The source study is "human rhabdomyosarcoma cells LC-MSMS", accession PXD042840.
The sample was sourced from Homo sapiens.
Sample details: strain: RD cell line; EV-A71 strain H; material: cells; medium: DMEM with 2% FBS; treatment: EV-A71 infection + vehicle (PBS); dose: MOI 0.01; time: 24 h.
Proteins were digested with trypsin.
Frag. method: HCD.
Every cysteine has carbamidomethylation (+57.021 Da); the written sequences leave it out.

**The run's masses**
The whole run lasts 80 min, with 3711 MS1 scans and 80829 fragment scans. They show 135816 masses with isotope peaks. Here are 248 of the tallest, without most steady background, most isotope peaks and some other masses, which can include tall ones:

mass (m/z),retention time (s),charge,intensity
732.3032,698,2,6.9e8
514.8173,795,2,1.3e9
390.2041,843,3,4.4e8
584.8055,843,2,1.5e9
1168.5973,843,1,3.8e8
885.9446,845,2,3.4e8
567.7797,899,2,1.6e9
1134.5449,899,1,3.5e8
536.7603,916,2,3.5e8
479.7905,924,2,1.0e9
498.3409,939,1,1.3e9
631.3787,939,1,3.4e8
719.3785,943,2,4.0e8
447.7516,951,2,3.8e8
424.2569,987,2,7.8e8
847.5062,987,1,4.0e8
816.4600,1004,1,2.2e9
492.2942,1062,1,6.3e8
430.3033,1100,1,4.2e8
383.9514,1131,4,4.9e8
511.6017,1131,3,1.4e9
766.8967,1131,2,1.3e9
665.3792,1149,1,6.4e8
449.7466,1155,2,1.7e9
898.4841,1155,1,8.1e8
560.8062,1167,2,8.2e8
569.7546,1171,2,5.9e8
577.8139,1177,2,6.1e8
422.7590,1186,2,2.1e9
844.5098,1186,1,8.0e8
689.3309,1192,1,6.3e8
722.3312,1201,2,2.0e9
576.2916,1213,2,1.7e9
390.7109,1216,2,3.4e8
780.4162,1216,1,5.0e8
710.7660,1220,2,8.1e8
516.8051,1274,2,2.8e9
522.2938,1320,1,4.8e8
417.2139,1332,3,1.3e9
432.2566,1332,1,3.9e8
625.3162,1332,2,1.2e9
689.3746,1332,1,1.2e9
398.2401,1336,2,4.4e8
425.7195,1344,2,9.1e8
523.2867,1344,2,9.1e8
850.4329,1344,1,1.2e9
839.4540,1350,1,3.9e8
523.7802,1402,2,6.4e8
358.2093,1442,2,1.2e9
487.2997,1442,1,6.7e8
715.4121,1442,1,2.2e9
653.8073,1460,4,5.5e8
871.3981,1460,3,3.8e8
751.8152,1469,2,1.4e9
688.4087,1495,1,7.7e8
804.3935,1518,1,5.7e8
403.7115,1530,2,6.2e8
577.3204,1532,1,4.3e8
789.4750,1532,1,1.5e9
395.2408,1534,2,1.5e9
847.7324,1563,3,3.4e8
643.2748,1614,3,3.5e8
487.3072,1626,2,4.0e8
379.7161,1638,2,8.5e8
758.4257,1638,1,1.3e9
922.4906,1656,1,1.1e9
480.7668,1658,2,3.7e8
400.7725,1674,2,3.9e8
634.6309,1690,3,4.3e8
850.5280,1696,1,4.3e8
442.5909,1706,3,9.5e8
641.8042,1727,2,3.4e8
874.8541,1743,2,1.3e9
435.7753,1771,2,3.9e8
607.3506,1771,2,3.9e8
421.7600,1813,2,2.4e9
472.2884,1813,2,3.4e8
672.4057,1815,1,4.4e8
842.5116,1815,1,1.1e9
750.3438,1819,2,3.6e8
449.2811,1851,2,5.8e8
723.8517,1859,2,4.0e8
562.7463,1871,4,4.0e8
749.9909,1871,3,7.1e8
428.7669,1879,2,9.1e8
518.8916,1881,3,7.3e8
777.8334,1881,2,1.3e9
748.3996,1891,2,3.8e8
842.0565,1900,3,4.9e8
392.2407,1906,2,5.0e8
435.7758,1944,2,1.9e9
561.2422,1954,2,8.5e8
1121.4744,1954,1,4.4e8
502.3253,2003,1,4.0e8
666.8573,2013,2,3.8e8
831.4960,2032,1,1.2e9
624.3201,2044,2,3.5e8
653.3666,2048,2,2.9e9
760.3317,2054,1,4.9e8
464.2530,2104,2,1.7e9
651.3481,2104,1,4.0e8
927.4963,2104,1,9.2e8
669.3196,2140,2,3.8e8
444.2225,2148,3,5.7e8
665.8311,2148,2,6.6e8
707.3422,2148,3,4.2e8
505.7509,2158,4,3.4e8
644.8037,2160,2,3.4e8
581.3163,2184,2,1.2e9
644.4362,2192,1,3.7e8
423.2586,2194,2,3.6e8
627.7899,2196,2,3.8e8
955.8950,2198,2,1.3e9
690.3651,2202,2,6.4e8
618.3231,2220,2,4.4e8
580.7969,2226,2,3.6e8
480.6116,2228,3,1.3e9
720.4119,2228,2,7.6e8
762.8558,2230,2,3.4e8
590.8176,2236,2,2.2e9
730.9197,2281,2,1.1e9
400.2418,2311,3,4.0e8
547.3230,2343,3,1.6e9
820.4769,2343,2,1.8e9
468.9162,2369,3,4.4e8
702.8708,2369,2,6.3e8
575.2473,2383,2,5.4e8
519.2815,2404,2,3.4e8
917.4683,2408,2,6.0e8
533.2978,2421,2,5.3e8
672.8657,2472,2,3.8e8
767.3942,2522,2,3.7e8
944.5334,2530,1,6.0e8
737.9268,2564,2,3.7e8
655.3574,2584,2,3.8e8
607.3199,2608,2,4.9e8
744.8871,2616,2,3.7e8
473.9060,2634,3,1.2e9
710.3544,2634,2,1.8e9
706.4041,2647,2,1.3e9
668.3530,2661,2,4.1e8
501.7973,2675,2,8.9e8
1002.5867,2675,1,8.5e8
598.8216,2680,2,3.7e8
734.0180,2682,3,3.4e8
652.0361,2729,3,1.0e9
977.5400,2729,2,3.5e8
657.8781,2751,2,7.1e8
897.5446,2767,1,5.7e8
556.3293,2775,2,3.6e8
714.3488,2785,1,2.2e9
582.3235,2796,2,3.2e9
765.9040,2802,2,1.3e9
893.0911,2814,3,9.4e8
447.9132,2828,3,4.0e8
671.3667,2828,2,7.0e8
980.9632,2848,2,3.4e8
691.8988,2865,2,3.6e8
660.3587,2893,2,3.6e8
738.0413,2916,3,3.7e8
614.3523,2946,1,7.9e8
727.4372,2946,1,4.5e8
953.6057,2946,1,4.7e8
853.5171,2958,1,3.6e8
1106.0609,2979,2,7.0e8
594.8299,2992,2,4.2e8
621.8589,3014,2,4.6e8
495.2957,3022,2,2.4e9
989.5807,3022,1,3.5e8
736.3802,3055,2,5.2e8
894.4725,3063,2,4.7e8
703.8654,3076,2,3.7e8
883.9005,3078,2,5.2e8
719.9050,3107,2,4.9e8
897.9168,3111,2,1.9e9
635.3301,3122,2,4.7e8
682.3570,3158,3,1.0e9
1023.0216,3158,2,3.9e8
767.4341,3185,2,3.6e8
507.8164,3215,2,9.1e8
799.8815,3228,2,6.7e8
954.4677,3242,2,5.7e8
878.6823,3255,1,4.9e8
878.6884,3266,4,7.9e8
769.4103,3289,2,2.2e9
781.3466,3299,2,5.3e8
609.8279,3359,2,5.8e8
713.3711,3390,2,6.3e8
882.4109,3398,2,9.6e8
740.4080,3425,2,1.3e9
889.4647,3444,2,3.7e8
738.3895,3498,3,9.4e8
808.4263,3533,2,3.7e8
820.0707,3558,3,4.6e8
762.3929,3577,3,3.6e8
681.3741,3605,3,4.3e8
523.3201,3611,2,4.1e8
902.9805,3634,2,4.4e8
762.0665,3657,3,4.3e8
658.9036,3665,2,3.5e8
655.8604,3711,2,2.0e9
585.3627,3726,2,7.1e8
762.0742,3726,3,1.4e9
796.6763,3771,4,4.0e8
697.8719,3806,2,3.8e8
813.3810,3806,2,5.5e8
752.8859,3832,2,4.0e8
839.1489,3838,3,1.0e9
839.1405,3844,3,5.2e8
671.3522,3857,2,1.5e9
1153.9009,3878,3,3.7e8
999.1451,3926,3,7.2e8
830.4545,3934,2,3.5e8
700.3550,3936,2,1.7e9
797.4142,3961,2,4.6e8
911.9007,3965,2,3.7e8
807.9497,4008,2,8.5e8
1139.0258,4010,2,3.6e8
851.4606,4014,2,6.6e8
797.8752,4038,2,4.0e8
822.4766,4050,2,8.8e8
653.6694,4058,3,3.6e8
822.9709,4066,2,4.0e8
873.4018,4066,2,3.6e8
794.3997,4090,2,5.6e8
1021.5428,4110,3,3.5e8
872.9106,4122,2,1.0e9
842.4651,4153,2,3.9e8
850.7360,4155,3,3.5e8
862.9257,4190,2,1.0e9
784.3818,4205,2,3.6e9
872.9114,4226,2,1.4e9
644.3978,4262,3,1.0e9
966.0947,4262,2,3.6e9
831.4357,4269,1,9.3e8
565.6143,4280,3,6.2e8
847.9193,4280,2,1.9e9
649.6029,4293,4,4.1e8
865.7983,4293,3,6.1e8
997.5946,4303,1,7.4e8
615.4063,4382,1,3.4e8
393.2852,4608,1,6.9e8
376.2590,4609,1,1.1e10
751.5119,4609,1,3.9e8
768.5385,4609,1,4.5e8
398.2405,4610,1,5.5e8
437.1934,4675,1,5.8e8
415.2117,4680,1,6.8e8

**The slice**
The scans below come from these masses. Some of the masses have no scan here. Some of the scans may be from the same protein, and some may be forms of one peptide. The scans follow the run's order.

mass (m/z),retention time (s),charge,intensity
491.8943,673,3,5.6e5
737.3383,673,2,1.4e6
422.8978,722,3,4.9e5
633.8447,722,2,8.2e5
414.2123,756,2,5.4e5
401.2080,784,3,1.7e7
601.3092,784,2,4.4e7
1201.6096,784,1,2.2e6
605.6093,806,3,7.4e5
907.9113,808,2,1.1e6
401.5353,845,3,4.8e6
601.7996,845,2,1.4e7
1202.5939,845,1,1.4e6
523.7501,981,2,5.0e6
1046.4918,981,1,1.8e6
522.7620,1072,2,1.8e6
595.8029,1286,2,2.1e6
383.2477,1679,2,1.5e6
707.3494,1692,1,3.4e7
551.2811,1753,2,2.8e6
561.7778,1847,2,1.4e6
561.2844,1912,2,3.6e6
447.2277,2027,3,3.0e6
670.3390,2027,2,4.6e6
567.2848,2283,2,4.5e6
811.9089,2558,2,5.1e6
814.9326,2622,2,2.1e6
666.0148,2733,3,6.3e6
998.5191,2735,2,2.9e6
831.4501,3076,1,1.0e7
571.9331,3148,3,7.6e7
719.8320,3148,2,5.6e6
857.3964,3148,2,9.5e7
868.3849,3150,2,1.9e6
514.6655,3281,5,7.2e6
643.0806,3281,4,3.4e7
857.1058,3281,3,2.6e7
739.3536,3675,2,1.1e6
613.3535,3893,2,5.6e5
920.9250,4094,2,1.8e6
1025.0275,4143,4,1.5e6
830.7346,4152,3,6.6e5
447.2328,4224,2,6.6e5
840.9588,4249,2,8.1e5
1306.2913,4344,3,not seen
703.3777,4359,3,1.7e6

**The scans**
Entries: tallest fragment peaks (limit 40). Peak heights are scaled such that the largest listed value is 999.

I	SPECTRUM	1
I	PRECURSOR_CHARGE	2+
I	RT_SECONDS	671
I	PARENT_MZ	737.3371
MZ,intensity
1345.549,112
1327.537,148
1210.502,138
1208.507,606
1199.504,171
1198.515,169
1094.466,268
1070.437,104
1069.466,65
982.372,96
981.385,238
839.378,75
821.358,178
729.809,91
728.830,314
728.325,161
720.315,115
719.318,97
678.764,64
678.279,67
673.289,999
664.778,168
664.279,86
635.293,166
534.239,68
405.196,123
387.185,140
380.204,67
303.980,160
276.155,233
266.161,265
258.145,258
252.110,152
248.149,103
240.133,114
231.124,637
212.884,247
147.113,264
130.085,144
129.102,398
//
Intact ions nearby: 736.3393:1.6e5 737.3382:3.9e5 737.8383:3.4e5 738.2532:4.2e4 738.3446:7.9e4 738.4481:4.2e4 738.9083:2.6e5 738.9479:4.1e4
Potential peptides:
1. KHNLCGETEEEK: 99%
Source protein: Glutathione S-transferase Mu 1 (GSTM1, P09488) (or a close relative)
Fragment annotation: 129.102 is y1-H2O, 130.085 is y1-NH3, 147.113 is y1, 248.149 is b2-H2O, 252.110 is int. HN, 258.145 is y2-H2O, 266.161 is b2, 276.155 is y2, 380.204 is b3, 387.185 is y3-H2O, 405.196 is y3, 534.239 is y4, 635.293 is y5, 664.279 is b11 2+, 664.778 is y11-NH3 2+, 673.289 is y11 2+, 728.325 is prec-H2O 2+, 728.830 is prec-NH3 2+, 821.358 is y7, 839.378 is b7, 981.385 is y8, 1069.466 is b9, 1094.466 is y9, 1198.515 is b10, 1208.507 is y10, 1327.537 is b11, 1345.549 is y11

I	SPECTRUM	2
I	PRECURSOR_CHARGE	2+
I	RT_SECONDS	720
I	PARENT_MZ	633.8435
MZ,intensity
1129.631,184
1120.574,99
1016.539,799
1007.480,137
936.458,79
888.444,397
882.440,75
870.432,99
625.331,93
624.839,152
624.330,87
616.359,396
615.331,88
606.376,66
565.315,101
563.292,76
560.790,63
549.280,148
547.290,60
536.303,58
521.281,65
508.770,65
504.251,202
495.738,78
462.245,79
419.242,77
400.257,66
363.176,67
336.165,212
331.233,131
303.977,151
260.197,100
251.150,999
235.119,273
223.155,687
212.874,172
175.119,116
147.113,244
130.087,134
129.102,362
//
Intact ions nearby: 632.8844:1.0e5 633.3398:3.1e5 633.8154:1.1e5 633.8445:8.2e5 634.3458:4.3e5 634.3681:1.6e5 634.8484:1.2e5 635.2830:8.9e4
Potential peptides:
1. HLKGQNEEALK: 99%
Source protein: Antiviral innate immune response effector IFIT1 (IFIT1, P09914)
Fragment annotation: 129.102 is y1-H2O, 130.087 is y1-NH3, 147.113 is y1, 223.155 is a2, 251.150 is b2, 260.197 is y2, 331.233 is y3, 419.242 is b4-NH3, 495.738 is b9-NH3 2+, 504.251 is b9 2+, 508.770 is y9 2+, 547.290 is b5-NH3, 560.790 is b10 2+, 565.315 is y10 2+, 624.839 is prec-H2O 2+, 625.331 is prec-NH3 2+, 870.432 is y8-H2O, 888.444 is y8, 936.458 is b8, 1007.480 is b9, 1016.539 is y9, 1120.574 is b10, 1129.631 is y10

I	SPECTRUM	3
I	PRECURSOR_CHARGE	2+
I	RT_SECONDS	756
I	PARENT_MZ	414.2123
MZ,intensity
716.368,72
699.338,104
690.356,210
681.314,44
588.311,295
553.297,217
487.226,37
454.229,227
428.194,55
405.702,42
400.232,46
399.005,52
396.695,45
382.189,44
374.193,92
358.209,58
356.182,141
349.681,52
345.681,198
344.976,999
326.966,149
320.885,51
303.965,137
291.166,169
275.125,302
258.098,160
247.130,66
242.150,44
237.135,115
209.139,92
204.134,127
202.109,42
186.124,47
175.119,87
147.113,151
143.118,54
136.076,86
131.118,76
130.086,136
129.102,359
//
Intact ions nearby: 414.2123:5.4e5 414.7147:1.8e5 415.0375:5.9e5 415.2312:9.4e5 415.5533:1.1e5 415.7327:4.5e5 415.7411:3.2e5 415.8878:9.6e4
Potential peptides:
1. HHVYSGK: 99%
Source protein: Nucleolar RNA helicase 2 (DDX21, Q9NR30)
Fragment annotation: 129.102 is y1-H2O, 130.086 is y1-NH3, 136.076 is imm(Y), 147.113 is y1, 186.124 is y2-H2O, 204.134 is y2, 209.139 is int. HV-CO, 237.135 is int. HV, 247.130 is a2, 275.125 is b2, 291.166 is y3, 345.681 is y6 2+, 356.182 is b3-H2O, 374.193 is b3, 405.702 is prec-NH3 2+, 454.229 is y4, 487.226 is int. HVYS, 553.297 is y5, 681.314 is b6, 690.356 is y6

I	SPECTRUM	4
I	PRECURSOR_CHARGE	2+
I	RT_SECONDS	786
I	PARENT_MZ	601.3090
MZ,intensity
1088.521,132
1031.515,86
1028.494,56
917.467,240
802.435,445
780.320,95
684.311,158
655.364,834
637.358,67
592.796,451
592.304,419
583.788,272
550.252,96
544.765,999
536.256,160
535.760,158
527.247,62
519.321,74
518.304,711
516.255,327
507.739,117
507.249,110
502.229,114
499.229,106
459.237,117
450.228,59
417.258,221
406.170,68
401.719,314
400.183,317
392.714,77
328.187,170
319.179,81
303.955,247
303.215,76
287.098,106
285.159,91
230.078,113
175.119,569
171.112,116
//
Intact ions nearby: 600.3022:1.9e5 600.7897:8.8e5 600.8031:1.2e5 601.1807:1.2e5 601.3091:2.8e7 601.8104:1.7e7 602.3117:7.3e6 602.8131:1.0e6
Potential peptides:
1. LGNDFHTNKR: 99%
Source protein: Small ribosomal subunit protein eS17 (RPS17, P08708)
Fragment annotation: 171.112 is b2, 175.119 is y1, 230.078 is int. ND, 285.159 is b3, 287.098 is int. GND, 303.215 is y2, 319.179 is y5-H2O 2+, 328.187 is y5 2+, 392.714 is y6-H2O 2+, 400.183 is b4, 401.719 is y6 2+, 417.258 is y3, 450.228 is y7-H2O 2+, 459.237 is y7 2+, 507.249 is y8-H2O 2+, 507.739 is y8-NH3 2+, 516.255 is y8 2+, 518.304 is y4, 535.760 is y9-H2O 2+, 536.256 is y9-NH3 2+, 544.765 is y9 2+, 592.304 is prec-H2O 2+, 592.796 is prec-NH3 2+, 637.358 is y5-H2O, 655.364 is y5, 684.311 is b6, 802.435 is y6, 917.467 is y7, 1031.515 is y8, 1088.521 is y9

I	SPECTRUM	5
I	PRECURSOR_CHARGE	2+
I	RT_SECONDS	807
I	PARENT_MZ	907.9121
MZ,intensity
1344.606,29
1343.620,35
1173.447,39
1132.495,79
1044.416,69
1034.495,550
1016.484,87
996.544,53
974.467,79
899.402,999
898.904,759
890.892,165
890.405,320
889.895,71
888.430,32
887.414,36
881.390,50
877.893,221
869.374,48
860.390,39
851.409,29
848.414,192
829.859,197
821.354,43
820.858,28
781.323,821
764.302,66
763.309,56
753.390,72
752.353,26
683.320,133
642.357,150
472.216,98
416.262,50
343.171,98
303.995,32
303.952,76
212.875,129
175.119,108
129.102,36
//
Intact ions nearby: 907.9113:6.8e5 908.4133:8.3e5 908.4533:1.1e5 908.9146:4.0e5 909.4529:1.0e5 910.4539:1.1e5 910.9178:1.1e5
Potential peptides:
1. RGEEGHDPKEPEQLR with a calcium ion in place of two protons (+37.947 Da); the site is not settled: 90%
Source protein: Heterogeneous nuclear ribonucleoprotein A3 (HNRNPA3, P51991)
Fragment annotation: 175.119 is y1, 343.171 is b3, 416.262 is y3, 472.216 is b4, 642.357 is y5, 763.309 is b7-H2O, 764.302 is b13 2+, 781.323 is b7, 820.858 is b14 2+, 821.354 is y14-NH3 2+, 829.859 is y14 2+, 898.904 is prec-H2O 2+, 899.402 is prec-NH3 2+, 1016.484 is y8-H2O, 1034.495 is y8, 1132.495 is y9-NH3, 1173.447 is b10

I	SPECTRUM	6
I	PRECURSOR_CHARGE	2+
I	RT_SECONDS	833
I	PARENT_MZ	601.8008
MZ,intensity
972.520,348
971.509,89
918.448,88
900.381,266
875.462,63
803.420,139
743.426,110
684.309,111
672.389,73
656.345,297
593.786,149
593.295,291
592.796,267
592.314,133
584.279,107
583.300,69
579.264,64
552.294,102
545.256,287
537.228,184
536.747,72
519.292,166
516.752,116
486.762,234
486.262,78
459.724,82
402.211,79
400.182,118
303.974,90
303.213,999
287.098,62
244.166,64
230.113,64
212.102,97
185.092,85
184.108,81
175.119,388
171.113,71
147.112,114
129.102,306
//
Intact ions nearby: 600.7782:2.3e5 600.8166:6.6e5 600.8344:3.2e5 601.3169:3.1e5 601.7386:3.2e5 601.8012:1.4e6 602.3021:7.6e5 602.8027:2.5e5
Compared with scan 4, the neutral mass is about 0.98 Da heavier. The peaks in common include scan 4's b2, b4, b6, y1 and y2. Moved by the same mass, divided by the ion's charge: that scan's y4 to 519.292, y5 to 656.345, y6 to 803.420, y6 2+ to 402.211, y7 to 918.448.
Potential peptides:
1. LGNDFHTN[Deamidated]KR: 99%
Source protein: Small ribosomal subunit protein eS17 (RPS17, P08708)
Fragment annotation: 171.113 is b2, 175.119 is y1, 287.098 is int. GND, 303.213 is y2, 400.182 is b4, 402.211 is y6 2+, 459.724 is y7 2+, 519.292 is y4, 536.747 is y9-NH3 2+, 545.256 is y9 2+, 592.796 is prec-H2O 2+, 593.295 is prec-H2O 2+ 13C, 656.345 is y5, 684.309 is b6, 803.420 is y6, 900.381 is b8, 918.448 is y7

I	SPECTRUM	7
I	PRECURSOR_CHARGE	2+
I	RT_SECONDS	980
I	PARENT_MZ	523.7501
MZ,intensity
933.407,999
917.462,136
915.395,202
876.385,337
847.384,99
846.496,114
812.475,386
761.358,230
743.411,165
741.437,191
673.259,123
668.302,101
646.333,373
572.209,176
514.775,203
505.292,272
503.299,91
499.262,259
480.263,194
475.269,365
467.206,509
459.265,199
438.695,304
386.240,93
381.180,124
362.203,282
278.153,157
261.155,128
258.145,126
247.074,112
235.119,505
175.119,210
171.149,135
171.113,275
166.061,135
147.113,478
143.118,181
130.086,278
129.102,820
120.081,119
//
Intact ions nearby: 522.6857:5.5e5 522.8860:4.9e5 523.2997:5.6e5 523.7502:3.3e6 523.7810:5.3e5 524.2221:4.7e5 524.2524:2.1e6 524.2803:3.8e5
Against scan 6, the neutral mass is about 156.10 Da lighter. The peaks in common include that scan's b2. Moved by the same mass, divided by the ion's charge: that scan's y2 to 147.113 (y1 here), y9 2+ to 467.206 (y8 2+ here).
Potential peptides:
1. LGN[Deamidated]DFHTNK: 99%
Source protein: Small ribosomal subunit protein eS17 (RPS17, P08708)
Fragment annotation: 120.081 is imm(F), 129.102 is y1-H2O, 130.086 is y1-NH3, 143.118 is a2, 147.113 is y1, 171.113 is b2, 258.145 is a3, 261.155 is y2, 362.203 is y3, 381.180 is y6 2+, 438.695 is y7 2+, 467.206 is y8 2+, 499.262 is y4, 646.333 is y5, 761.358 is y6, 876.385 is y7, 915.395 is y8-H2O, 933.407 is y8

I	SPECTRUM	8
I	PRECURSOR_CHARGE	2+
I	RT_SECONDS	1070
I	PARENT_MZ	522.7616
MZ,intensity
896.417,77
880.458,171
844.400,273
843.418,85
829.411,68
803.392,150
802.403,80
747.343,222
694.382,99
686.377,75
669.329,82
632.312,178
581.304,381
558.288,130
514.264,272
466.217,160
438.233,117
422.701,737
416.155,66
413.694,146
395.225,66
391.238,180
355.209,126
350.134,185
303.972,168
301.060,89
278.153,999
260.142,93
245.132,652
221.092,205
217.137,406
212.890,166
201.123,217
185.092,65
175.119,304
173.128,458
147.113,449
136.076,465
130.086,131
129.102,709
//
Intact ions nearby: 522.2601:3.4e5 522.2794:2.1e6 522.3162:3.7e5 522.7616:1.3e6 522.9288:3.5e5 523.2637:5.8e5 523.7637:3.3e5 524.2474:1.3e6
Potential peptides:
1. LSPDGHFGSK: 99%
Source protein: Nuclear protein localization protein 4 homolog (NPLOC4, Q8TAT6)
Fragment annotation: 129.102 is y1-H2O, 130.086 is y1-NH3, 147.113 is y1, 173.128 is a2, 201.123 is b2, 413.694 is y8-H2O 2+, 422.701 is y8 2+, 438.233 is y4, 466.217 is y9 2+, 632.312 is y6, 747.343 is y7, 844.400 is y8

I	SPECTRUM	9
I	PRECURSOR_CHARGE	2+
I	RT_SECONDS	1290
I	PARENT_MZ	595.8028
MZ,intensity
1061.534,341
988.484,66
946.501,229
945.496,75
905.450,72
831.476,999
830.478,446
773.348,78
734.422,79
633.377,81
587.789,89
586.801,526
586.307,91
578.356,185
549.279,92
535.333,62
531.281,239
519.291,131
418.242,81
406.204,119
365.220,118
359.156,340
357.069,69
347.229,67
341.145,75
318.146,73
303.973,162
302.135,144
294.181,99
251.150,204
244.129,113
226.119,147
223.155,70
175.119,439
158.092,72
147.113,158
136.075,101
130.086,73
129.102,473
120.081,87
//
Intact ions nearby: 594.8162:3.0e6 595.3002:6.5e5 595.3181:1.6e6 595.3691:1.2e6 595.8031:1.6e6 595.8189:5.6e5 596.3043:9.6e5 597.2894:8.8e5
Potential peptides:
1. ERENLMGSVR: 99%
Source protein: Golgi SNAP receptor complex member 1 (GOSR1, O95249)
Fragment annotation: 158.092 is y1-NH3, 175.119 is y1, 418.242 is y4, 531.281 is y9 2+, 549.279 is y5, 586.801 is prec-H2O 2+, 773.348 is b6, 905.450 is y8, 1061.534 is y9
Apparently also in the isolation window: KDDPTLLSSGR, 2+, precursor 594.82. Ions: 244.129 is b2, 359.156 is b3, 406.204 is y4, 519.291 is y5, 945.496 is y9

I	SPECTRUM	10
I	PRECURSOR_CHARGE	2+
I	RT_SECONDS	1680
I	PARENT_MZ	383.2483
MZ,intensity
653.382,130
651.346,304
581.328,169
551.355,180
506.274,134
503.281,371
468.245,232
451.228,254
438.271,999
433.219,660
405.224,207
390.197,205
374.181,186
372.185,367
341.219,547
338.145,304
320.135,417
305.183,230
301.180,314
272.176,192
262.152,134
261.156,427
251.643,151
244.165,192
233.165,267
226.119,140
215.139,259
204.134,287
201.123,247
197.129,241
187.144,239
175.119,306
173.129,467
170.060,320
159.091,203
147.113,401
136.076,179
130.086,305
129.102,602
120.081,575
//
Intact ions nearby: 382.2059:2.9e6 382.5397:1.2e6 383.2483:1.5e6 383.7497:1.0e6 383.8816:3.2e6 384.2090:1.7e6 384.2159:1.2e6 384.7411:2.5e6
Potential peptides:
1. LTLPPPK: 99%
Source protein: Large ribosomal subunit protein mL51 (MRPL51, Q4U2R6)
Fragment annotation: 129.102 is y1-H2O, 130.086 is y1-NH3, 147.113 is y1, 187.144 is a2, 197.129 is b2-H2O, 215.139 is b2, 244.165 is y2, 341.219 is y3, 438.271 is y4, 551.355 is y5

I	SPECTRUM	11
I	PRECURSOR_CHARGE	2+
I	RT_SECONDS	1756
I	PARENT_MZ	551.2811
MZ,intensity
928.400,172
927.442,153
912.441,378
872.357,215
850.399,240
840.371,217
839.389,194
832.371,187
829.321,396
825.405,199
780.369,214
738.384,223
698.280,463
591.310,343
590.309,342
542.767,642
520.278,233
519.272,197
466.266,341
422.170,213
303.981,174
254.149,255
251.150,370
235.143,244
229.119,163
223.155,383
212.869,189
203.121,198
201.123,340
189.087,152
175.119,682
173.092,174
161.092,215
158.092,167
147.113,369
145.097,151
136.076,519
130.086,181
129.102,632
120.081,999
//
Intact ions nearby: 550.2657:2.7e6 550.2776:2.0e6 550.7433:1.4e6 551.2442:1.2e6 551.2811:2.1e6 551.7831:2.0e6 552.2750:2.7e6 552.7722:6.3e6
Potential peptides:
1. RIMESYFR: 90%
Source protein: Prolyl 3-hydroxylase 1 (P3H1, Q32P28)
Fragment annotation: 120.081 is imm(F), 136.076 is imm(Y), 158.092 is y1-NH3, 175.119 is y1, 542.767 is prec-NH3 2+, 780.369 is b6, 832.371 is y6, 927.442 is b7

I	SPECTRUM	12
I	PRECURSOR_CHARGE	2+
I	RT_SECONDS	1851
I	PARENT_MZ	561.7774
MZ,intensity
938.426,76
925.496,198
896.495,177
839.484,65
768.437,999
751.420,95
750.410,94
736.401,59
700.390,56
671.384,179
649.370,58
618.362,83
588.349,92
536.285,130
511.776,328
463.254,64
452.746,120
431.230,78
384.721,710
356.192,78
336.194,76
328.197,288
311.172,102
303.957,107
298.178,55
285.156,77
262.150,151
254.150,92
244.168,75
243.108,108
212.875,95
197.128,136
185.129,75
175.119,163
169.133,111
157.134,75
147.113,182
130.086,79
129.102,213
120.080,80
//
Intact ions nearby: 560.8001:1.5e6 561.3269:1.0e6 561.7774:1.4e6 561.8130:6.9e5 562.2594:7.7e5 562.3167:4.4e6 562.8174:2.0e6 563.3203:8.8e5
Potential peptides:
1. LAADFEN[Deamidated]SVR: 20%
2. IADSCALTSGK: 20%
Source protein: Antiviral innate immune response effector IFIT1 (IFIT1, P09914), if the peptide is right
Fragment annotation (best match): 120.080 is imm(F), 157.134 is a2, 175.119 is y1, 185.129 is b2, 938.426 is y8

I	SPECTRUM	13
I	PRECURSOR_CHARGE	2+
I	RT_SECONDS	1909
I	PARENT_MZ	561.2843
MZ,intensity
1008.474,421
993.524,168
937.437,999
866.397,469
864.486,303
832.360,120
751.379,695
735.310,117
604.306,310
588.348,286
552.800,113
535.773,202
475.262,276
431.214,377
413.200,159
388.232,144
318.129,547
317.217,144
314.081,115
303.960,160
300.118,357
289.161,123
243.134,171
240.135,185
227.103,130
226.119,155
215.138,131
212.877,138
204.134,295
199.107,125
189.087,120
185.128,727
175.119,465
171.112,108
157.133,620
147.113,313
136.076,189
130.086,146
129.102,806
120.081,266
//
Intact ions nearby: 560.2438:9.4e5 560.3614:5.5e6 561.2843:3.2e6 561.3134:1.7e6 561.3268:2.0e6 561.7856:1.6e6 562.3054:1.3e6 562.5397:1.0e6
Potential peptides:
1. LAADFENSVR: 99%
Source protein: Antiviral innate immune response effector IFIT1 (IFIT1, P09914)
Fragment annotation: 120.081 is imm(F), 157.133 is a2, 175.119 is y1, 185.128 is b2, 475.262 is y4, 604.306 is y5, 751.379 is y6, 866.397 is y7, 937.437 is y8, 1008.474 is y9

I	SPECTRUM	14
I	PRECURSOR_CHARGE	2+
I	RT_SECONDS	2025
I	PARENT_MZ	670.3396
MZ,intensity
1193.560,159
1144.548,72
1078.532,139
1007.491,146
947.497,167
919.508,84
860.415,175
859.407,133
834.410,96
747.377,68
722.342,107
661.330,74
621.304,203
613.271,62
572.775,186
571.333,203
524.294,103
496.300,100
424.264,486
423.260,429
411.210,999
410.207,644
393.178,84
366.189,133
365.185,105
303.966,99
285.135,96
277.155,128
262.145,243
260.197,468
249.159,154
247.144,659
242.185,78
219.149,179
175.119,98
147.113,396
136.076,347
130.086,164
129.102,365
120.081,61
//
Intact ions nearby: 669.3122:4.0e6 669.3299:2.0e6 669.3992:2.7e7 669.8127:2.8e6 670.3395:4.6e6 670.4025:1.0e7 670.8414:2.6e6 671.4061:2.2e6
Potential peptides:
1. YRENIASLMDK: 99%
Source protein: Serine/threonine-protein kinase VRK1 (VRK1, Q99986)
Fragment annotation: 129.102 is y1-H2O, 130.086 is y1-NH3, 136.076 is imm(Y), 147.113 is y1, 365.185 is b6-H2O 2+, 393.178 is y3, 661.330 is prec-H2O 2+, 747.377 is b6, 834.410 is b7, 947.497 is b8, 1078.532 is b9, 1193.560 is b10

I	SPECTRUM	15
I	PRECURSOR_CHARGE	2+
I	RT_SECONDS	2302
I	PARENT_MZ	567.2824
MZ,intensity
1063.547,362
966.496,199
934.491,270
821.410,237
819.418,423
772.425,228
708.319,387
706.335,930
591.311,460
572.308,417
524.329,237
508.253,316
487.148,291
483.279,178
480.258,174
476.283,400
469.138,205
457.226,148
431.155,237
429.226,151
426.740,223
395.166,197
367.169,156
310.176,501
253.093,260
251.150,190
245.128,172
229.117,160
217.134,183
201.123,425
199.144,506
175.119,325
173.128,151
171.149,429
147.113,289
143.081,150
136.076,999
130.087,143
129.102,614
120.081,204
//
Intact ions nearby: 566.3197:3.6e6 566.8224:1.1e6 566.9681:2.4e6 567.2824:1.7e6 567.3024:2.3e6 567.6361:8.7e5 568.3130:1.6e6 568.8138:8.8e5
Potential peptides: no confident match
Part of the spectrum fits: AADHLKPFLDDSTLR, 3+, precursor 566.97. Ions: 143.081 is b2, 175.119 is y1, 395.166 is b4, 476.283 is y4, 508.253 is b5, 591.311 is y5, 706.335 is y6, 819.418 is y7, 1063.547 is y9

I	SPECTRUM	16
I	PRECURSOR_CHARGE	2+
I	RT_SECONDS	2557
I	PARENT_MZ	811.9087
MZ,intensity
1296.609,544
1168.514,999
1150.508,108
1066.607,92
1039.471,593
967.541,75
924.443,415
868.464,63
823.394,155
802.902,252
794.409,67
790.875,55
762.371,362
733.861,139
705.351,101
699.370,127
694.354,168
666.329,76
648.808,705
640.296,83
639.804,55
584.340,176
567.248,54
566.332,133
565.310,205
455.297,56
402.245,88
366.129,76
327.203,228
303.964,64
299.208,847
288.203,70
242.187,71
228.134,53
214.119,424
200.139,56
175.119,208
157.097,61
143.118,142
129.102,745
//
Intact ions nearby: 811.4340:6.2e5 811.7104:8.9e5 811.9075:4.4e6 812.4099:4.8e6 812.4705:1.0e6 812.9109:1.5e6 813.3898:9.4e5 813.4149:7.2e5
Potential peptides:
1. VGGIKEDTEEYNLR: 99%
Source protein: Heterogeneous nuclear ribonucleoprotein A3 (HNRNPA3, P51991)
Fragment annotation: 129.102 is a2, 157.097 is b2, 175.119 is y1, 200.139 is int. NL-CO, 214.119 is b3, 228.134 is int. NL, 242.187 is int. IK, 288.203 is y2, 299.208 is a4, 327.203 is b4, 402.245 is y3, 455.297 is b5, 565.310 is y4, 566.332 is b6-H2O, 584.340 is b6, 639.804 is y10-H2O 2+, 640.296 is y10-NH3 2+, 648.808 is y10 2+, 694.354 is y5, 699.370 is b7, 705.351 is y11 2+, 733.861 is y12 2+, 762.371 is y13 2+, 802.902 is prec-H2O 2+, 823.394 is y6, 924.443 is y7, 1039.471 is y8, 1150.508 is y9-H2O, 1168.514 is y9, 1296.609 is y10

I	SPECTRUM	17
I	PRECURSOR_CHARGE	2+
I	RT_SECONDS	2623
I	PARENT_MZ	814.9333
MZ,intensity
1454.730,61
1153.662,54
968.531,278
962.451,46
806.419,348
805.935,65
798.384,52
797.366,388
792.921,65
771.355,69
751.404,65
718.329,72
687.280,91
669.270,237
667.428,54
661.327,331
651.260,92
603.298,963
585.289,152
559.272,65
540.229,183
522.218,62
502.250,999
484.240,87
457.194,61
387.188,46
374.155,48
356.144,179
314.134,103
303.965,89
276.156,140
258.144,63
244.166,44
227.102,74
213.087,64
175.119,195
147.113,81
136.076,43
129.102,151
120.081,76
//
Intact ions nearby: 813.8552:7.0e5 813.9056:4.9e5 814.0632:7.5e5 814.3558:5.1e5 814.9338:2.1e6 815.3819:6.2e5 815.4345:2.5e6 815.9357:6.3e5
Potential peptides:
1. RVNLAIWDTAGQER: 60%
Source protein: Ras-related protein Rab-21 (RAB21, Q9UL25), if the peptide is right
Fragment annotation: 175.119 is y1, 661.327 is y6, 667.428 is b6, 805.935 is prec-H2O 2+, 806.419 is prec-NH3 2+, 968.531 is b8, 1454.730 is b13

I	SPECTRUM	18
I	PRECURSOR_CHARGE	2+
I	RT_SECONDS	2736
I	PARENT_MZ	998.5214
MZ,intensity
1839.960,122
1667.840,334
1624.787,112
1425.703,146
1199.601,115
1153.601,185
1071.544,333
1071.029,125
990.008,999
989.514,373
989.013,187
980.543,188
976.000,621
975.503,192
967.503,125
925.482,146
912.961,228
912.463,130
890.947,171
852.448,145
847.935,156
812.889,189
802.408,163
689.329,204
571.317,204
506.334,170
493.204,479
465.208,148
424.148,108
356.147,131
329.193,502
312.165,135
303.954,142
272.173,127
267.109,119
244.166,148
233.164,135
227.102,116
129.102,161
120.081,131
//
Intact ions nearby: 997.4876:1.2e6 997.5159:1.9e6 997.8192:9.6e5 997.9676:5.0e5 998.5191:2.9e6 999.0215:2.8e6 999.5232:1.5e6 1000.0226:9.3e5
Potential peptides:
1. RWQLSVATEQPELEGPR: 90%
Source protein: Nucleolar RNA helicase 2 (DDX21, Q9NR30)
Fragment annotation: 272.173 is y2, 312.165 is y3-NH3, 329.193 is y3, 571.317 is y5, 925.482 is y8, 989.514 is prec-H2O 2+, 990.008 is prec-NH3 2+, 1071.544 is b9, 1199.601 is b10, 1425.703 is b12, 1667.840 is b14

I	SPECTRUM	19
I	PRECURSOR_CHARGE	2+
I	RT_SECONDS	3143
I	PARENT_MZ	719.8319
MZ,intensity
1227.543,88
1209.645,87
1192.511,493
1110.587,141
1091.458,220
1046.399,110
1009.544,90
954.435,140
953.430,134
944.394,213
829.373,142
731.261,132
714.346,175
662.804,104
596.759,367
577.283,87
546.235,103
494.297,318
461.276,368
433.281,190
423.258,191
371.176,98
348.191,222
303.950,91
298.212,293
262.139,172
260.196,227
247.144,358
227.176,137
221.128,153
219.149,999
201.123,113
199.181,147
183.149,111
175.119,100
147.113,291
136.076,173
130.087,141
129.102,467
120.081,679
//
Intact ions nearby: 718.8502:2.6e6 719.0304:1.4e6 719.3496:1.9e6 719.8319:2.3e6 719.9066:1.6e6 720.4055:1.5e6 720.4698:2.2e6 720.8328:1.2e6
Potential peptides:
1. FVTFDDHDTVDK: 99%
Source protein: Heterogeneous nuclear ribonucleoprotein A3 (HNRNPA3, P51991)
Fragment annotation: 120.081 is imm(F), 129.102 is y1-H2O, 130.087 is y1-NH3, 147.113 is y1, 201.123 is int. VT, 219.149 is a2, 247.144 is b2, 262.139 is y2, 348.191 is b3, 546.235 is y9 2+, 577.283 is y5, 596.759 is y10 2+, 714.346 is y6, 829.373 is y7, 944.394 is y8, 1091.458 is y9, 1192.511 is y10

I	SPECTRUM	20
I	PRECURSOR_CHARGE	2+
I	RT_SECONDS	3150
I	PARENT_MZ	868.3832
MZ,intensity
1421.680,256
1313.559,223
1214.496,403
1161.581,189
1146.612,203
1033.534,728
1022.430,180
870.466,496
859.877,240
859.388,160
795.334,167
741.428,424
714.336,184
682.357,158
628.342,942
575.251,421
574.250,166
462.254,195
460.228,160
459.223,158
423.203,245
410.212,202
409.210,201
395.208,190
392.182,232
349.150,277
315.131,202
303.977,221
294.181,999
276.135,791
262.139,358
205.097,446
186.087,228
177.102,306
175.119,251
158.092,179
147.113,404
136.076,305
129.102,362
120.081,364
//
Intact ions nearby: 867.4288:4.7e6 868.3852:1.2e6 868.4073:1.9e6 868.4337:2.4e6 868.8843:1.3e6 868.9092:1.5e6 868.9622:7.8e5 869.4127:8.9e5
Compared with scan 19, the neutral mass is about 297.10 Da heavier. The two peak together, so the shorter may have broken off the longer in the ion source. Recurring here: scan 19's y1, y2 and y6.
Potential peptides:
1. GFAFVTFDDHDTVDK and a sodium ion in place of a proton (+21.982 Da), position not fixed by the fragments: 90%
Source protein: Heterogeneous nuclear ribonucleoprotein A3 (HNRNPA3, P51991)
Fragment annotation: 120.081 is imm(F), 129.102 is y1-H2O, 147.113 is y1, 177.102 is a2, 205.097 is b2, 262.139 is y2, 276.135 is b3, 395.208 is a4, 423.203 is b4, 462.254 is y4, 714.336 is y6, 795.334 is b14 2+, 859.388 is prec-H2O 2+, 859.877 is prec-NH3 2+, 1022.430 is b9, 1214.496 is y10, 1313.559 is y11

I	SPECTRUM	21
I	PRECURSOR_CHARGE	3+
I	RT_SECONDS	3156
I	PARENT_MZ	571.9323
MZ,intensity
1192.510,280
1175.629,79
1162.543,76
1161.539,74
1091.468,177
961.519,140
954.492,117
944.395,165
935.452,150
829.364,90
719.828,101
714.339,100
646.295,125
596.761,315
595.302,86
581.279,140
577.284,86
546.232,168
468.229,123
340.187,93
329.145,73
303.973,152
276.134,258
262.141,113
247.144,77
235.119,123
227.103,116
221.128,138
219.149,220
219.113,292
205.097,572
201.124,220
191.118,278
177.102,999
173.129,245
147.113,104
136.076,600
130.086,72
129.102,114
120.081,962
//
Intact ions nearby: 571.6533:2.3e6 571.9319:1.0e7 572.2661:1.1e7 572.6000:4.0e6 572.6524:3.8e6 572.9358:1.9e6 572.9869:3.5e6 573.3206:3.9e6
Compared with scan 20, the neutral mass is about 21.98 Da lighter. The peaks in common include that scan's b2, b3, y1, y2 and y6. Moved by the same mass: scan 20's y10 to 1192.510.
Potential peptides:
1. GFAFVTFDDHDTVDK: 99%
Source protein: Heterogeneous nuclear ribonucleoprotein A3 (HNRNPA3, P51991)
Fragment annotation: 120.081 is imm(F), 129.102 is y1-H2O, 130.086 is y1-NH3, 147.113 is y1, 173.129 is int. VT-CO, 177.102 is a2, 191.118 is int. FA-CO, 201.124 is int. VT, 205.097 is b2, 219.113 is int. FA, 219.149 is int. FV-CO, 247.144 is int. FV, 262.141 is y2, 276.134 is b3, 546.232 is y9 2+, 577.284 is y5, 596.761 is y10 2+, 646.295 is y11 2+, 714.339 is y6, 719.828 is y12 2+, 829.364 is y7, 944.395 is y8, 1091.468 is y9, 1192.510 is y10

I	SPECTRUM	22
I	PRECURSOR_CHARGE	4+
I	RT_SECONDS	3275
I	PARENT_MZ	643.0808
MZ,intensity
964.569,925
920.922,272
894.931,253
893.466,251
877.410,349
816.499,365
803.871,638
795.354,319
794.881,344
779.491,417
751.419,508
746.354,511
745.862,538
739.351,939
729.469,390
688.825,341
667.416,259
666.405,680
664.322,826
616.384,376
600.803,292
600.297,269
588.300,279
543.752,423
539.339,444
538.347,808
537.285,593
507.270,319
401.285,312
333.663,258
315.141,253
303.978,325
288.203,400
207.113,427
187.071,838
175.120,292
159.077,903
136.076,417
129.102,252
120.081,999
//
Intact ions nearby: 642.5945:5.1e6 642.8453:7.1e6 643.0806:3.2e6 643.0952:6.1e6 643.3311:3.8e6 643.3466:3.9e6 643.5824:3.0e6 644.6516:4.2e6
Potential peptides:
1. KLFIGGLSFETTDDSLREHFEK: 90%
Source protein: Heterogeneous nuclear ribonucleoprotein A3 (HNRNPA3, P51991)
Fragment annotation: 120.081 is imm(F), 129.102 is y1-H2O, 616.384 is b6, 688.825 is y11 2+, 729.469 is b7, 739.351 is y12 2+, 795.354 is y13-NH3 2+, 803.871 is y13 2+, 816.499 is b8, 877.410 is y14 2+, 920.922 is y15 2+
Apparently also in the isolation window: DAEPRPPHGELQYLGQIQHILR, 4+, precursor 642.59. Ions: 175.120 is y1, 187.071 is b2, 288.203 is y2, 401.285 is y3, 538.347 is y4, 666.405 is y5, 779.491 is y6, 964.569 is y8

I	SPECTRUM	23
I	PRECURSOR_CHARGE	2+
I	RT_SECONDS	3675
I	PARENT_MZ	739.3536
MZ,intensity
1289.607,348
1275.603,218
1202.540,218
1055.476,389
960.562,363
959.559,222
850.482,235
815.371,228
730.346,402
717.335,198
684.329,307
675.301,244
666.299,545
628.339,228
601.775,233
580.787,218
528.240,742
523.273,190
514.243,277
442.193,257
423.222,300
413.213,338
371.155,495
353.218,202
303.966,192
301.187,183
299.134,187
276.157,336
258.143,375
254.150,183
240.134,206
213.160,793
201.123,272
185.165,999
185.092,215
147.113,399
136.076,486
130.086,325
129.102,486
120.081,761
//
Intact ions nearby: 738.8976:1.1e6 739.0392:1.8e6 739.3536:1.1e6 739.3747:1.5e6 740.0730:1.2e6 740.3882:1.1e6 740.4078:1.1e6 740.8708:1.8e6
Potential peptides:
1. TTDDSLREHFEK: 99%
Source protein: Heterogeneous nuclear ribonucleoprotein A3 (HNRNPA3, P51991)
Fragment annotation: 120.081 is imm(F), 129.102 is y1-H2O, 130.086 is y1-NH3, 147.113 is y1, 185.092 is b2-H2O, 201.123 is int. SL, 258.143 is y2-H2O, 276.157 is y2, 423.222 is y3, 523.273 is y8 2+, 528.240 is b9 2+, 580.787 is y9 2+, 601.775 is b10 2+, 666.299 is b11 2+, 730.346 is prec-H2O 2+, 1055.476 is b9, 1202.540 is b10, 1275.603 is y10

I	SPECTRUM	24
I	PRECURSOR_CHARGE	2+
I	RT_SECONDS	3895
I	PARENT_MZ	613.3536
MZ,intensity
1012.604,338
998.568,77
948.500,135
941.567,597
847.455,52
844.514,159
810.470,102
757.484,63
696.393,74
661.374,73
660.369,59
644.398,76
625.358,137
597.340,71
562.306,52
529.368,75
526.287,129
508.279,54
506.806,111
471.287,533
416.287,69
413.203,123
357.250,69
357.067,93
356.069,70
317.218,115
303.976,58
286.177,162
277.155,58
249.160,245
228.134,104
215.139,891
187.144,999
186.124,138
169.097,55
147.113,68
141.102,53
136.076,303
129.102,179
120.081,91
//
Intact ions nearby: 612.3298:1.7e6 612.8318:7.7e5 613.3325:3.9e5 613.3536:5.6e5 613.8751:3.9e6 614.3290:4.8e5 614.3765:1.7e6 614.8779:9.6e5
Potential peptides:
1. VQLIDWNPLK: 90%
Source protein: Intron Large complex component GCFC2 (GCFC2, P16383)
Fragment annotation: 129.102 is y1-H2O, 147.113 is y1, 228.134 is b2, 357.250 is y3, 471.287 is y4, 948.500 is b8-H2O, 998.568 is y8

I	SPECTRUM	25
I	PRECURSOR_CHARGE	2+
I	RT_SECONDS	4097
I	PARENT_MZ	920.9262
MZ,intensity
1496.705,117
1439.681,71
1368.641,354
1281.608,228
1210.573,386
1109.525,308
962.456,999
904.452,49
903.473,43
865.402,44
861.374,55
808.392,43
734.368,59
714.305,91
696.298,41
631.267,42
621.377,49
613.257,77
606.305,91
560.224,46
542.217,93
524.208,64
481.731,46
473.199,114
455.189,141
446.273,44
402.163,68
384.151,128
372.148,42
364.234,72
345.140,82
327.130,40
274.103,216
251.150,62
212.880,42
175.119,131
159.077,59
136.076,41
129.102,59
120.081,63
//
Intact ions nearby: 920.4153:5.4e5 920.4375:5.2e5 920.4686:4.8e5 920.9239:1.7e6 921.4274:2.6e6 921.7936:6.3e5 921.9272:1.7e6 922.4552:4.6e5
Potential peptides:
1. TGDAGASATFPMQCSALR: 99%
Source protein: Eukaryotic translation initiation factor 5A-1 (EIF5A, P63241) (or a close relative)
Fragment annotation: 120.081 is imm(F), 159.077 is b2, 175.119 is y1, 274.103 is b3, 327.130 is b4-H2O, 345.140 is b4, 384.151 is b5-H2O, 402.163 is b5, 446.273 is y4, 455.189 is b6-H2O, 473.199 is b6, 542.217 is b7-H2O, 606.305 is y5, 613.257 is b8-H2O, 631.267 is b8, 714.305 is b9-H2O, 734.368 is y6, 861.374 is b10-H2O, 865.402 is y7, 962.456 is y8, 1109.525 is y9, 1210.573 is y10, 1281.608 is y11, 1368.641 is y12, 1439.681 is y13, 1496.705 is y14

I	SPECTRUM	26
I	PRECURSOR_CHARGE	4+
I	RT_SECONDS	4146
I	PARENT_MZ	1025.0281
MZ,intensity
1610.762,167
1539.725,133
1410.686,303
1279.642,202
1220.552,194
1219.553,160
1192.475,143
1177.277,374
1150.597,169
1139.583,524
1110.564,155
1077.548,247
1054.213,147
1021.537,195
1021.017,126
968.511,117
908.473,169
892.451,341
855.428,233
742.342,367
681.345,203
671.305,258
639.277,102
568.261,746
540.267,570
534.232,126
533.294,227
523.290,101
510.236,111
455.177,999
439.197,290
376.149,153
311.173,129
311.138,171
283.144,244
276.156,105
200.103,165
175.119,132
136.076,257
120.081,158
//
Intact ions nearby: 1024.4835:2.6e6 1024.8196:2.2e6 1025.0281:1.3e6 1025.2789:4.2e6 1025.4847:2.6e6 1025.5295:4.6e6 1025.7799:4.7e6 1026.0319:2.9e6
Potential peptides:
1. [Gln->pyro-Glu]-QIDDILSVASVRPAVLQVECHPYLAQNELIAHCQAR: 90%
Source protein: Aldo-keto reductase family 1 member A1 (AKR1A1, P14550)
Fragment annotation: 136.076 is imm(Y), 175.119 is y1, 200.103 is int. AQ, 455.177 is b4, 540.267 is a5, 568.261 is b5, 671.305 is y5, 681.345 is b6, 742.342 is y6, 855.428 is y7, 892.451 is y15 2+, 968.511 is y8, 1077.548 is y28 3+, 1110.564 is y29 3+, 1139.583 is y30 3+, 1177.277 is y31 3+, 1410.686 is y12
Apparently also in the isolation window: FYQAEMEELDFISAVEK, 2+, precursor 1024.99. Ions: 276.156 is y2, 311.138 is b2, 439.197 is b3, 510.236 is b4, 533.294 is y5, 639.277 is b5, 908.473 is y8, 1150.597 is y10, 1279.642 is y11, 1539.725 is y13, 1610.762 is y14

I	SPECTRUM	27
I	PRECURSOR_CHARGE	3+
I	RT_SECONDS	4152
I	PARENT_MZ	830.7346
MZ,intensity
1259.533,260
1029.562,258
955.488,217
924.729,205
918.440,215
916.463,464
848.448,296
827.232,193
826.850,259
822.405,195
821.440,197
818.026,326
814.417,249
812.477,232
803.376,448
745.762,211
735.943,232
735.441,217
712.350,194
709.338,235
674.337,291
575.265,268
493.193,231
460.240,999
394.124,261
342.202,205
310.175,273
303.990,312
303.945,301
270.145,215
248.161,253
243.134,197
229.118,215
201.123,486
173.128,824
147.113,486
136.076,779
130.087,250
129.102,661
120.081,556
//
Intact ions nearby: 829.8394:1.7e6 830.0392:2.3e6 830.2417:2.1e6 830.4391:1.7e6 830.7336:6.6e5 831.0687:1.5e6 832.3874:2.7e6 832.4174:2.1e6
Potential peptides:
1. DN[Deamidated]YVPEVSALDQEIIEVDPDTK: 85%
Source protein: Small ribosomal subunit protein eS17 (RPS17, P08708)
Fragment annotation: 129.102 is y1-H2O, 130.087 is y1-NH3, 136.076 is imm(Y), 147.113 is y1, 248.161 is y2, 342.202 is int. IEV, 394.124 is b3, 460.240 is y4, 493.193 is b4, 575.265 is y5, 674.337 is y6, 803.376 is y7, 916.463 is y8

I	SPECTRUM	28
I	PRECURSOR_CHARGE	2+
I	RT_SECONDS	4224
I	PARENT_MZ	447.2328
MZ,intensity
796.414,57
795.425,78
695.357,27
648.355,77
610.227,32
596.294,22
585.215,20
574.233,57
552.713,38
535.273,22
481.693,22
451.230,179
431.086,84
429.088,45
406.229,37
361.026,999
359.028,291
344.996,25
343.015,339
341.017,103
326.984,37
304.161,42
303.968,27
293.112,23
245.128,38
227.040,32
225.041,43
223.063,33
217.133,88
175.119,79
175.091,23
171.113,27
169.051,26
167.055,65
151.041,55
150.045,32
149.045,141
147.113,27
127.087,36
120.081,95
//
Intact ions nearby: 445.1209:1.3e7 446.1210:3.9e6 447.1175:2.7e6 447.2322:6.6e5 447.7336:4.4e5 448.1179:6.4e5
Potential peptides:
1. PTVGMNFK: 70%
Source protein: Small ribosomal subunit protein eS17 (RPS17, P08708), if the peptide is right
Fragment annotation: 120.081 is imm(F), 147.113 is y1, 171.113 is a2, 596.294 is y5, 695.357 is y6, 796.414 is y7

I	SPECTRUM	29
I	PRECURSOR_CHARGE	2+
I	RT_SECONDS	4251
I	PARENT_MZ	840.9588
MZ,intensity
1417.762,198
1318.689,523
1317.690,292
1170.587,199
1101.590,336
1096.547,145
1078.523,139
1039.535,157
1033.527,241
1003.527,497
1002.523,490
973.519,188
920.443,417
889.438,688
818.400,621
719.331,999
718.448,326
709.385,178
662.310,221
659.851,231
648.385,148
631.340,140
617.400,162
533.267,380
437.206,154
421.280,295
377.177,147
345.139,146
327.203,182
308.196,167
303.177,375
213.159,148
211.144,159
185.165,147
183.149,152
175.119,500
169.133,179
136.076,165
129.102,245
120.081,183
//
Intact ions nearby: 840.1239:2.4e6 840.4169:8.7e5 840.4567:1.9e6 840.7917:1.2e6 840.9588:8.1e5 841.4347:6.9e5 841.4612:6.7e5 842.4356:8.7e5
Potential peptides:
1. LAAALAHISGATSVDQR: 90%
Source protein: Nucleolar RNA helicase 2 (DDX21, Q9NR30)
Fragment annotation: 175.119 is y1, 303.177 is y2, 327.203 is b4, 648.385 is b7, 920.443 is y9, 1033.527 is y10, 1170.587 is y11

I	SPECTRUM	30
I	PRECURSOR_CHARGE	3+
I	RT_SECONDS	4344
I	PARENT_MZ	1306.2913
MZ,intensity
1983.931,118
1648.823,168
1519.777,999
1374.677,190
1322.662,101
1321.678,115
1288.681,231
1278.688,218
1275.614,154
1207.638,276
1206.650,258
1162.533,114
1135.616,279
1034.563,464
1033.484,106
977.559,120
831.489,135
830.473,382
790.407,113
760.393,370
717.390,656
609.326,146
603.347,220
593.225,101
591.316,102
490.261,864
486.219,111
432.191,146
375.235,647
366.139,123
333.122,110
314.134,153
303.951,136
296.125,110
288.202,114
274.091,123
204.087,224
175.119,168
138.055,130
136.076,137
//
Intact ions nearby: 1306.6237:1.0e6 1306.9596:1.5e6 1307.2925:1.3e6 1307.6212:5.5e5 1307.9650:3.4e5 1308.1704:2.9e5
Potential peptides:
1. ESPLSLYNEELVSMNVQGDYEPTDATGFININ[Deamidated]SLR: 99%
Source protein: Argininosuccinate synthase (ASS1, P00966)
Fragment annotation: 136.076 is imm(Y), 175.119 is y1, 288.202 is y2, 296.125 is b3-H2O, 314.134 is b3, 333.122 is int. SMN, 375.235 is y3, 432.191 is int. VSMN, 486.219 is int. NEEL, 490.261 is y4, 603.347 is y5, 609.326 is b6-H2O, 717.390 is y6, 760.393 is y14 2+, 790.407 is b7, 830.473 is y7, 1033.484 is b9, 1034.563 is y9, 1135.616 is y10, 1162.533 is b10, 1206.650 is y11, 1275.614 is b11, 1321.678 is y12, 1374.677 is b12, 1519.777 is y14, 1648.823 is y15, 1983.931 is y18

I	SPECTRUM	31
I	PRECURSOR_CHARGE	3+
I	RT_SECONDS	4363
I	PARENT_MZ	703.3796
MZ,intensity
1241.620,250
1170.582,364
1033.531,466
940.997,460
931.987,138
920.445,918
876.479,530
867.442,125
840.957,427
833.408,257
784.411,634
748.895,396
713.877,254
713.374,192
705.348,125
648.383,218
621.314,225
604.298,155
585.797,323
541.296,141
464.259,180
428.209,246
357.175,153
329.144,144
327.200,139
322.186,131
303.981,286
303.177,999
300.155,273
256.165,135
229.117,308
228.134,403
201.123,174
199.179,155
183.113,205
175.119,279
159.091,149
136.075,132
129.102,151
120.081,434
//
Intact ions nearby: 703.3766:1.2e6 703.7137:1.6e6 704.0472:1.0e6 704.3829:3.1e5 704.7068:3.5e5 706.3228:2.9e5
Relative to scan 29, the neutral mass is about 427.21 Da heavier. The peaks in common include that scan's y1, y2, y9, y10 and y11.
Potential peptides:
1. GAVEALAAALAHISGATSVDQR: 99%
Source protein: Nucleolar RNA helicase 2 (DDX21, Q9NR30)
Fragment annotation: 175.119 is y1, 183.113 is int. IS-H2O, 201.123 is int. IS, 228.134 is b3, 229.117 is int. VE, 256.165 is int. ALA, 300.155 is int. AVE, 303.177 is y2, 322.186 is int. LAH, 327.200 is int. ALAA, 357.175 is b4, 428.209 is b5, 541.296 is b6, 585.797 is y11 2+, 604.298 is y5, 621.314 is y12 2+, 705.348 is y6, 713.374 is y14 2+, 713.877 is y14 2+ 13C, 748.895 is y15 2+, 784.411 is y16 2+, 833.408 is y8, 840.957 is y17 2+, 876.479 is y18 2+, 920.445 is y9, 931.987 is y19-H2O 2+, 940.997 is y19 2+, 1033.531 is y10, 1170.582 is y11, 1241.620 is y12

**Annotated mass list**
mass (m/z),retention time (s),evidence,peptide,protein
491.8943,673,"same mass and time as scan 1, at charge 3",KHNLCGETEEEK,GSTM1 (or a close relative)
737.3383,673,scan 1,KHNLCGETEEEK,GSTM1 (or a close relative)
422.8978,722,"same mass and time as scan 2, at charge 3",HLKGQNEEALK,IFIT1
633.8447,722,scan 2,HLKGQNEEALK,IFIT1
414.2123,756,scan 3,HHVYSGK,DDX21
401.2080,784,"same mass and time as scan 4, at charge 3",LGNDFHTNKR,RPS17
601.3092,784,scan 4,LGNDFHTNKR,RPS17
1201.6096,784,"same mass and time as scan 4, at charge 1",LGNDFHTNKR,RPS17
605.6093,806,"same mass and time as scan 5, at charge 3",RGEEGHDPKEPEQLR with a calcium ion in place of two protons (+37.947 Da) (unlocalised),HNRNPA3
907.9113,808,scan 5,RGEEGHDPKEPEQLR with a calcium ion in place of two protons (+37.947 Da); the site is not settled,HNRNPA3
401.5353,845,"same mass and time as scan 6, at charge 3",LGNDFHTN[Deamidated]KR,RPS17
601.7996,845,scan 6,LGNDFHTN[Deamidated]KR,RPS17
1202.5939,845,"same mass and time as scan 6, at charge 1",LGNDFHTN[Deamidated]KR,RPS17
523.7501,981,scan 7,LGN[Deamidated]DFHTNK,RPS17
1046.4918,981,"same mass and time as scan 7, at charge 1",LGN[Deamidated]DFHTNK,RPS17
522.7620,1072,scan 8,LSPDGHFGSK,NPLOC4
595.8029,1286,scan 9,ERENLMGSVR,GOSR1
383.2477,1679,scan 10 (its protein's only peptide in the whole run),LTLPPPK,MRPL51 (rests on one peptide)
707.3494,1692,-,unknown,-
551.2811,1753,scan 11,RIMESYFR,P3H1
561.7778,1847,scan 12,LAADFEN[Deamidated]SVR (only a guess),"IFIT1, if the peptide is right"
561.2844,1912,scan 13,LAADFENSVR,IFIT1
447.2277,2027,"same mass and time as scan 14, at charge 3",YRENIASLMDK,VRK1
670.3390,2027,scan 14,YRENIASLMDK,VRK1
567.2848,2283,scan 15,unknown,-
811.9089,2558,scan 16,VGGIKEDTEEYNLR,HNRNPA3
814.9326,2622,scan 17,RVNLAIWDTAGQER (uncertain),"RAB21, if the peptide is right"
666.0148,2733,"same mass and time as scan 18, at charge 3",RWQLSVATEQPELEGPR,DDX21
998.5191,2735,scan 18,RWQLSVATEQPELEGPR,DDX21
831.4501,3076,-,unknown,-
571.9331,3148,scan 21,GFAFVTFDDHDTVDK,HNRNPA3
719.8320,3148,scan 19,FVTFDDHDTVDK,HNRNPA3
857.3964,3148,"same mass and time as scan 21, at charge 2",GFAFVTFDDHDTVDK,HNRNPA3
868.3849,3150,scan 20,GFAFVTFDDHDTVDK + a sodium ion in place of a proton (+21.982 Da) (site open),HNRNPA3
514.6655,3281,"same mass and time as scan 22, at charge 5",KLFIGGLSFETTDDSLREHFEK,HNRNPA3
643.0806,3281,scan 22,KLFIGGLSFETTDDSLREHFEK,HNRNPA3
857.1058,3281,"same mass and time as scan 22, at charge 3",KLFIGGLSFETTDDSLREHFEK,HNRNPA3
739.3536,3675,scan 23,TTDDSLREHFEK,HNRNPA3
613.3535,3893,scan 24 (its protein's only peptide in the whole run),VQLIDWNPLK,GCFC2 (rests on one peptide)
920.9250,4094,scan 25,TGDAGASATFPMQCSALR,EIF5A (or a close relative)
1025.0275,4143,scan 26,[Gln->pyro-Glu]-QIDDILSVASVRPAVLQVECHPYLAQNELIAHCQAR,AKR1A1
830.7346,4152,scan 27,DN[Deamidated]YVPEVSALDQEIIEVDPDTK,RPS17
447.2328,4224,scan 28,PTVGMNFK (uncertain),"RPS17, if the peptide is right"
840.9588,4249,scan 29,LAAALAHISGATSVDQR,DDX21
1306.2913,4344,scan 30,ESPLSLYNEELVSMNVQGDYEPTDATGFININ[Deamidated]SLR,ASS1
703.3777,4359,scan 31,GAVEALAAALAHISGATSVDQR,DDX21

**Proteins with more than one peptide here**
- Scans 2 and 13: 2 peptides of Antiviral innate immune response effector IFIT1 (IFIT1, P09914). These scans cover residues 63-73 and 466-475 of its 478 residues. Scan 12 may belong here too.
- Scans 3, 18, 29 and 31: 4 peptides of Nucleolar RNA helicase 2 (DDX21, Q9NR30). These scans cover residues 218-224, 606-627 and 702-718 of its 783 residues.
- Scans 4, 6, 7 and 27: 3 peptides of Small ribosomal subunit protein eS17 (RPS17, P08708). These scans cover residues 24-33 and 82-103 of its 135 residues. Scan 28 may belong here too.
- Scans 5, 16, 19, 20, 21, 22 and 23: 6 peptides of Heterogeneous nuclear ribonucleoprotein A3 (HNRNPA3, P51991). These scans cover residues 21-57, 130-143 and 168-182 of its 378 residues.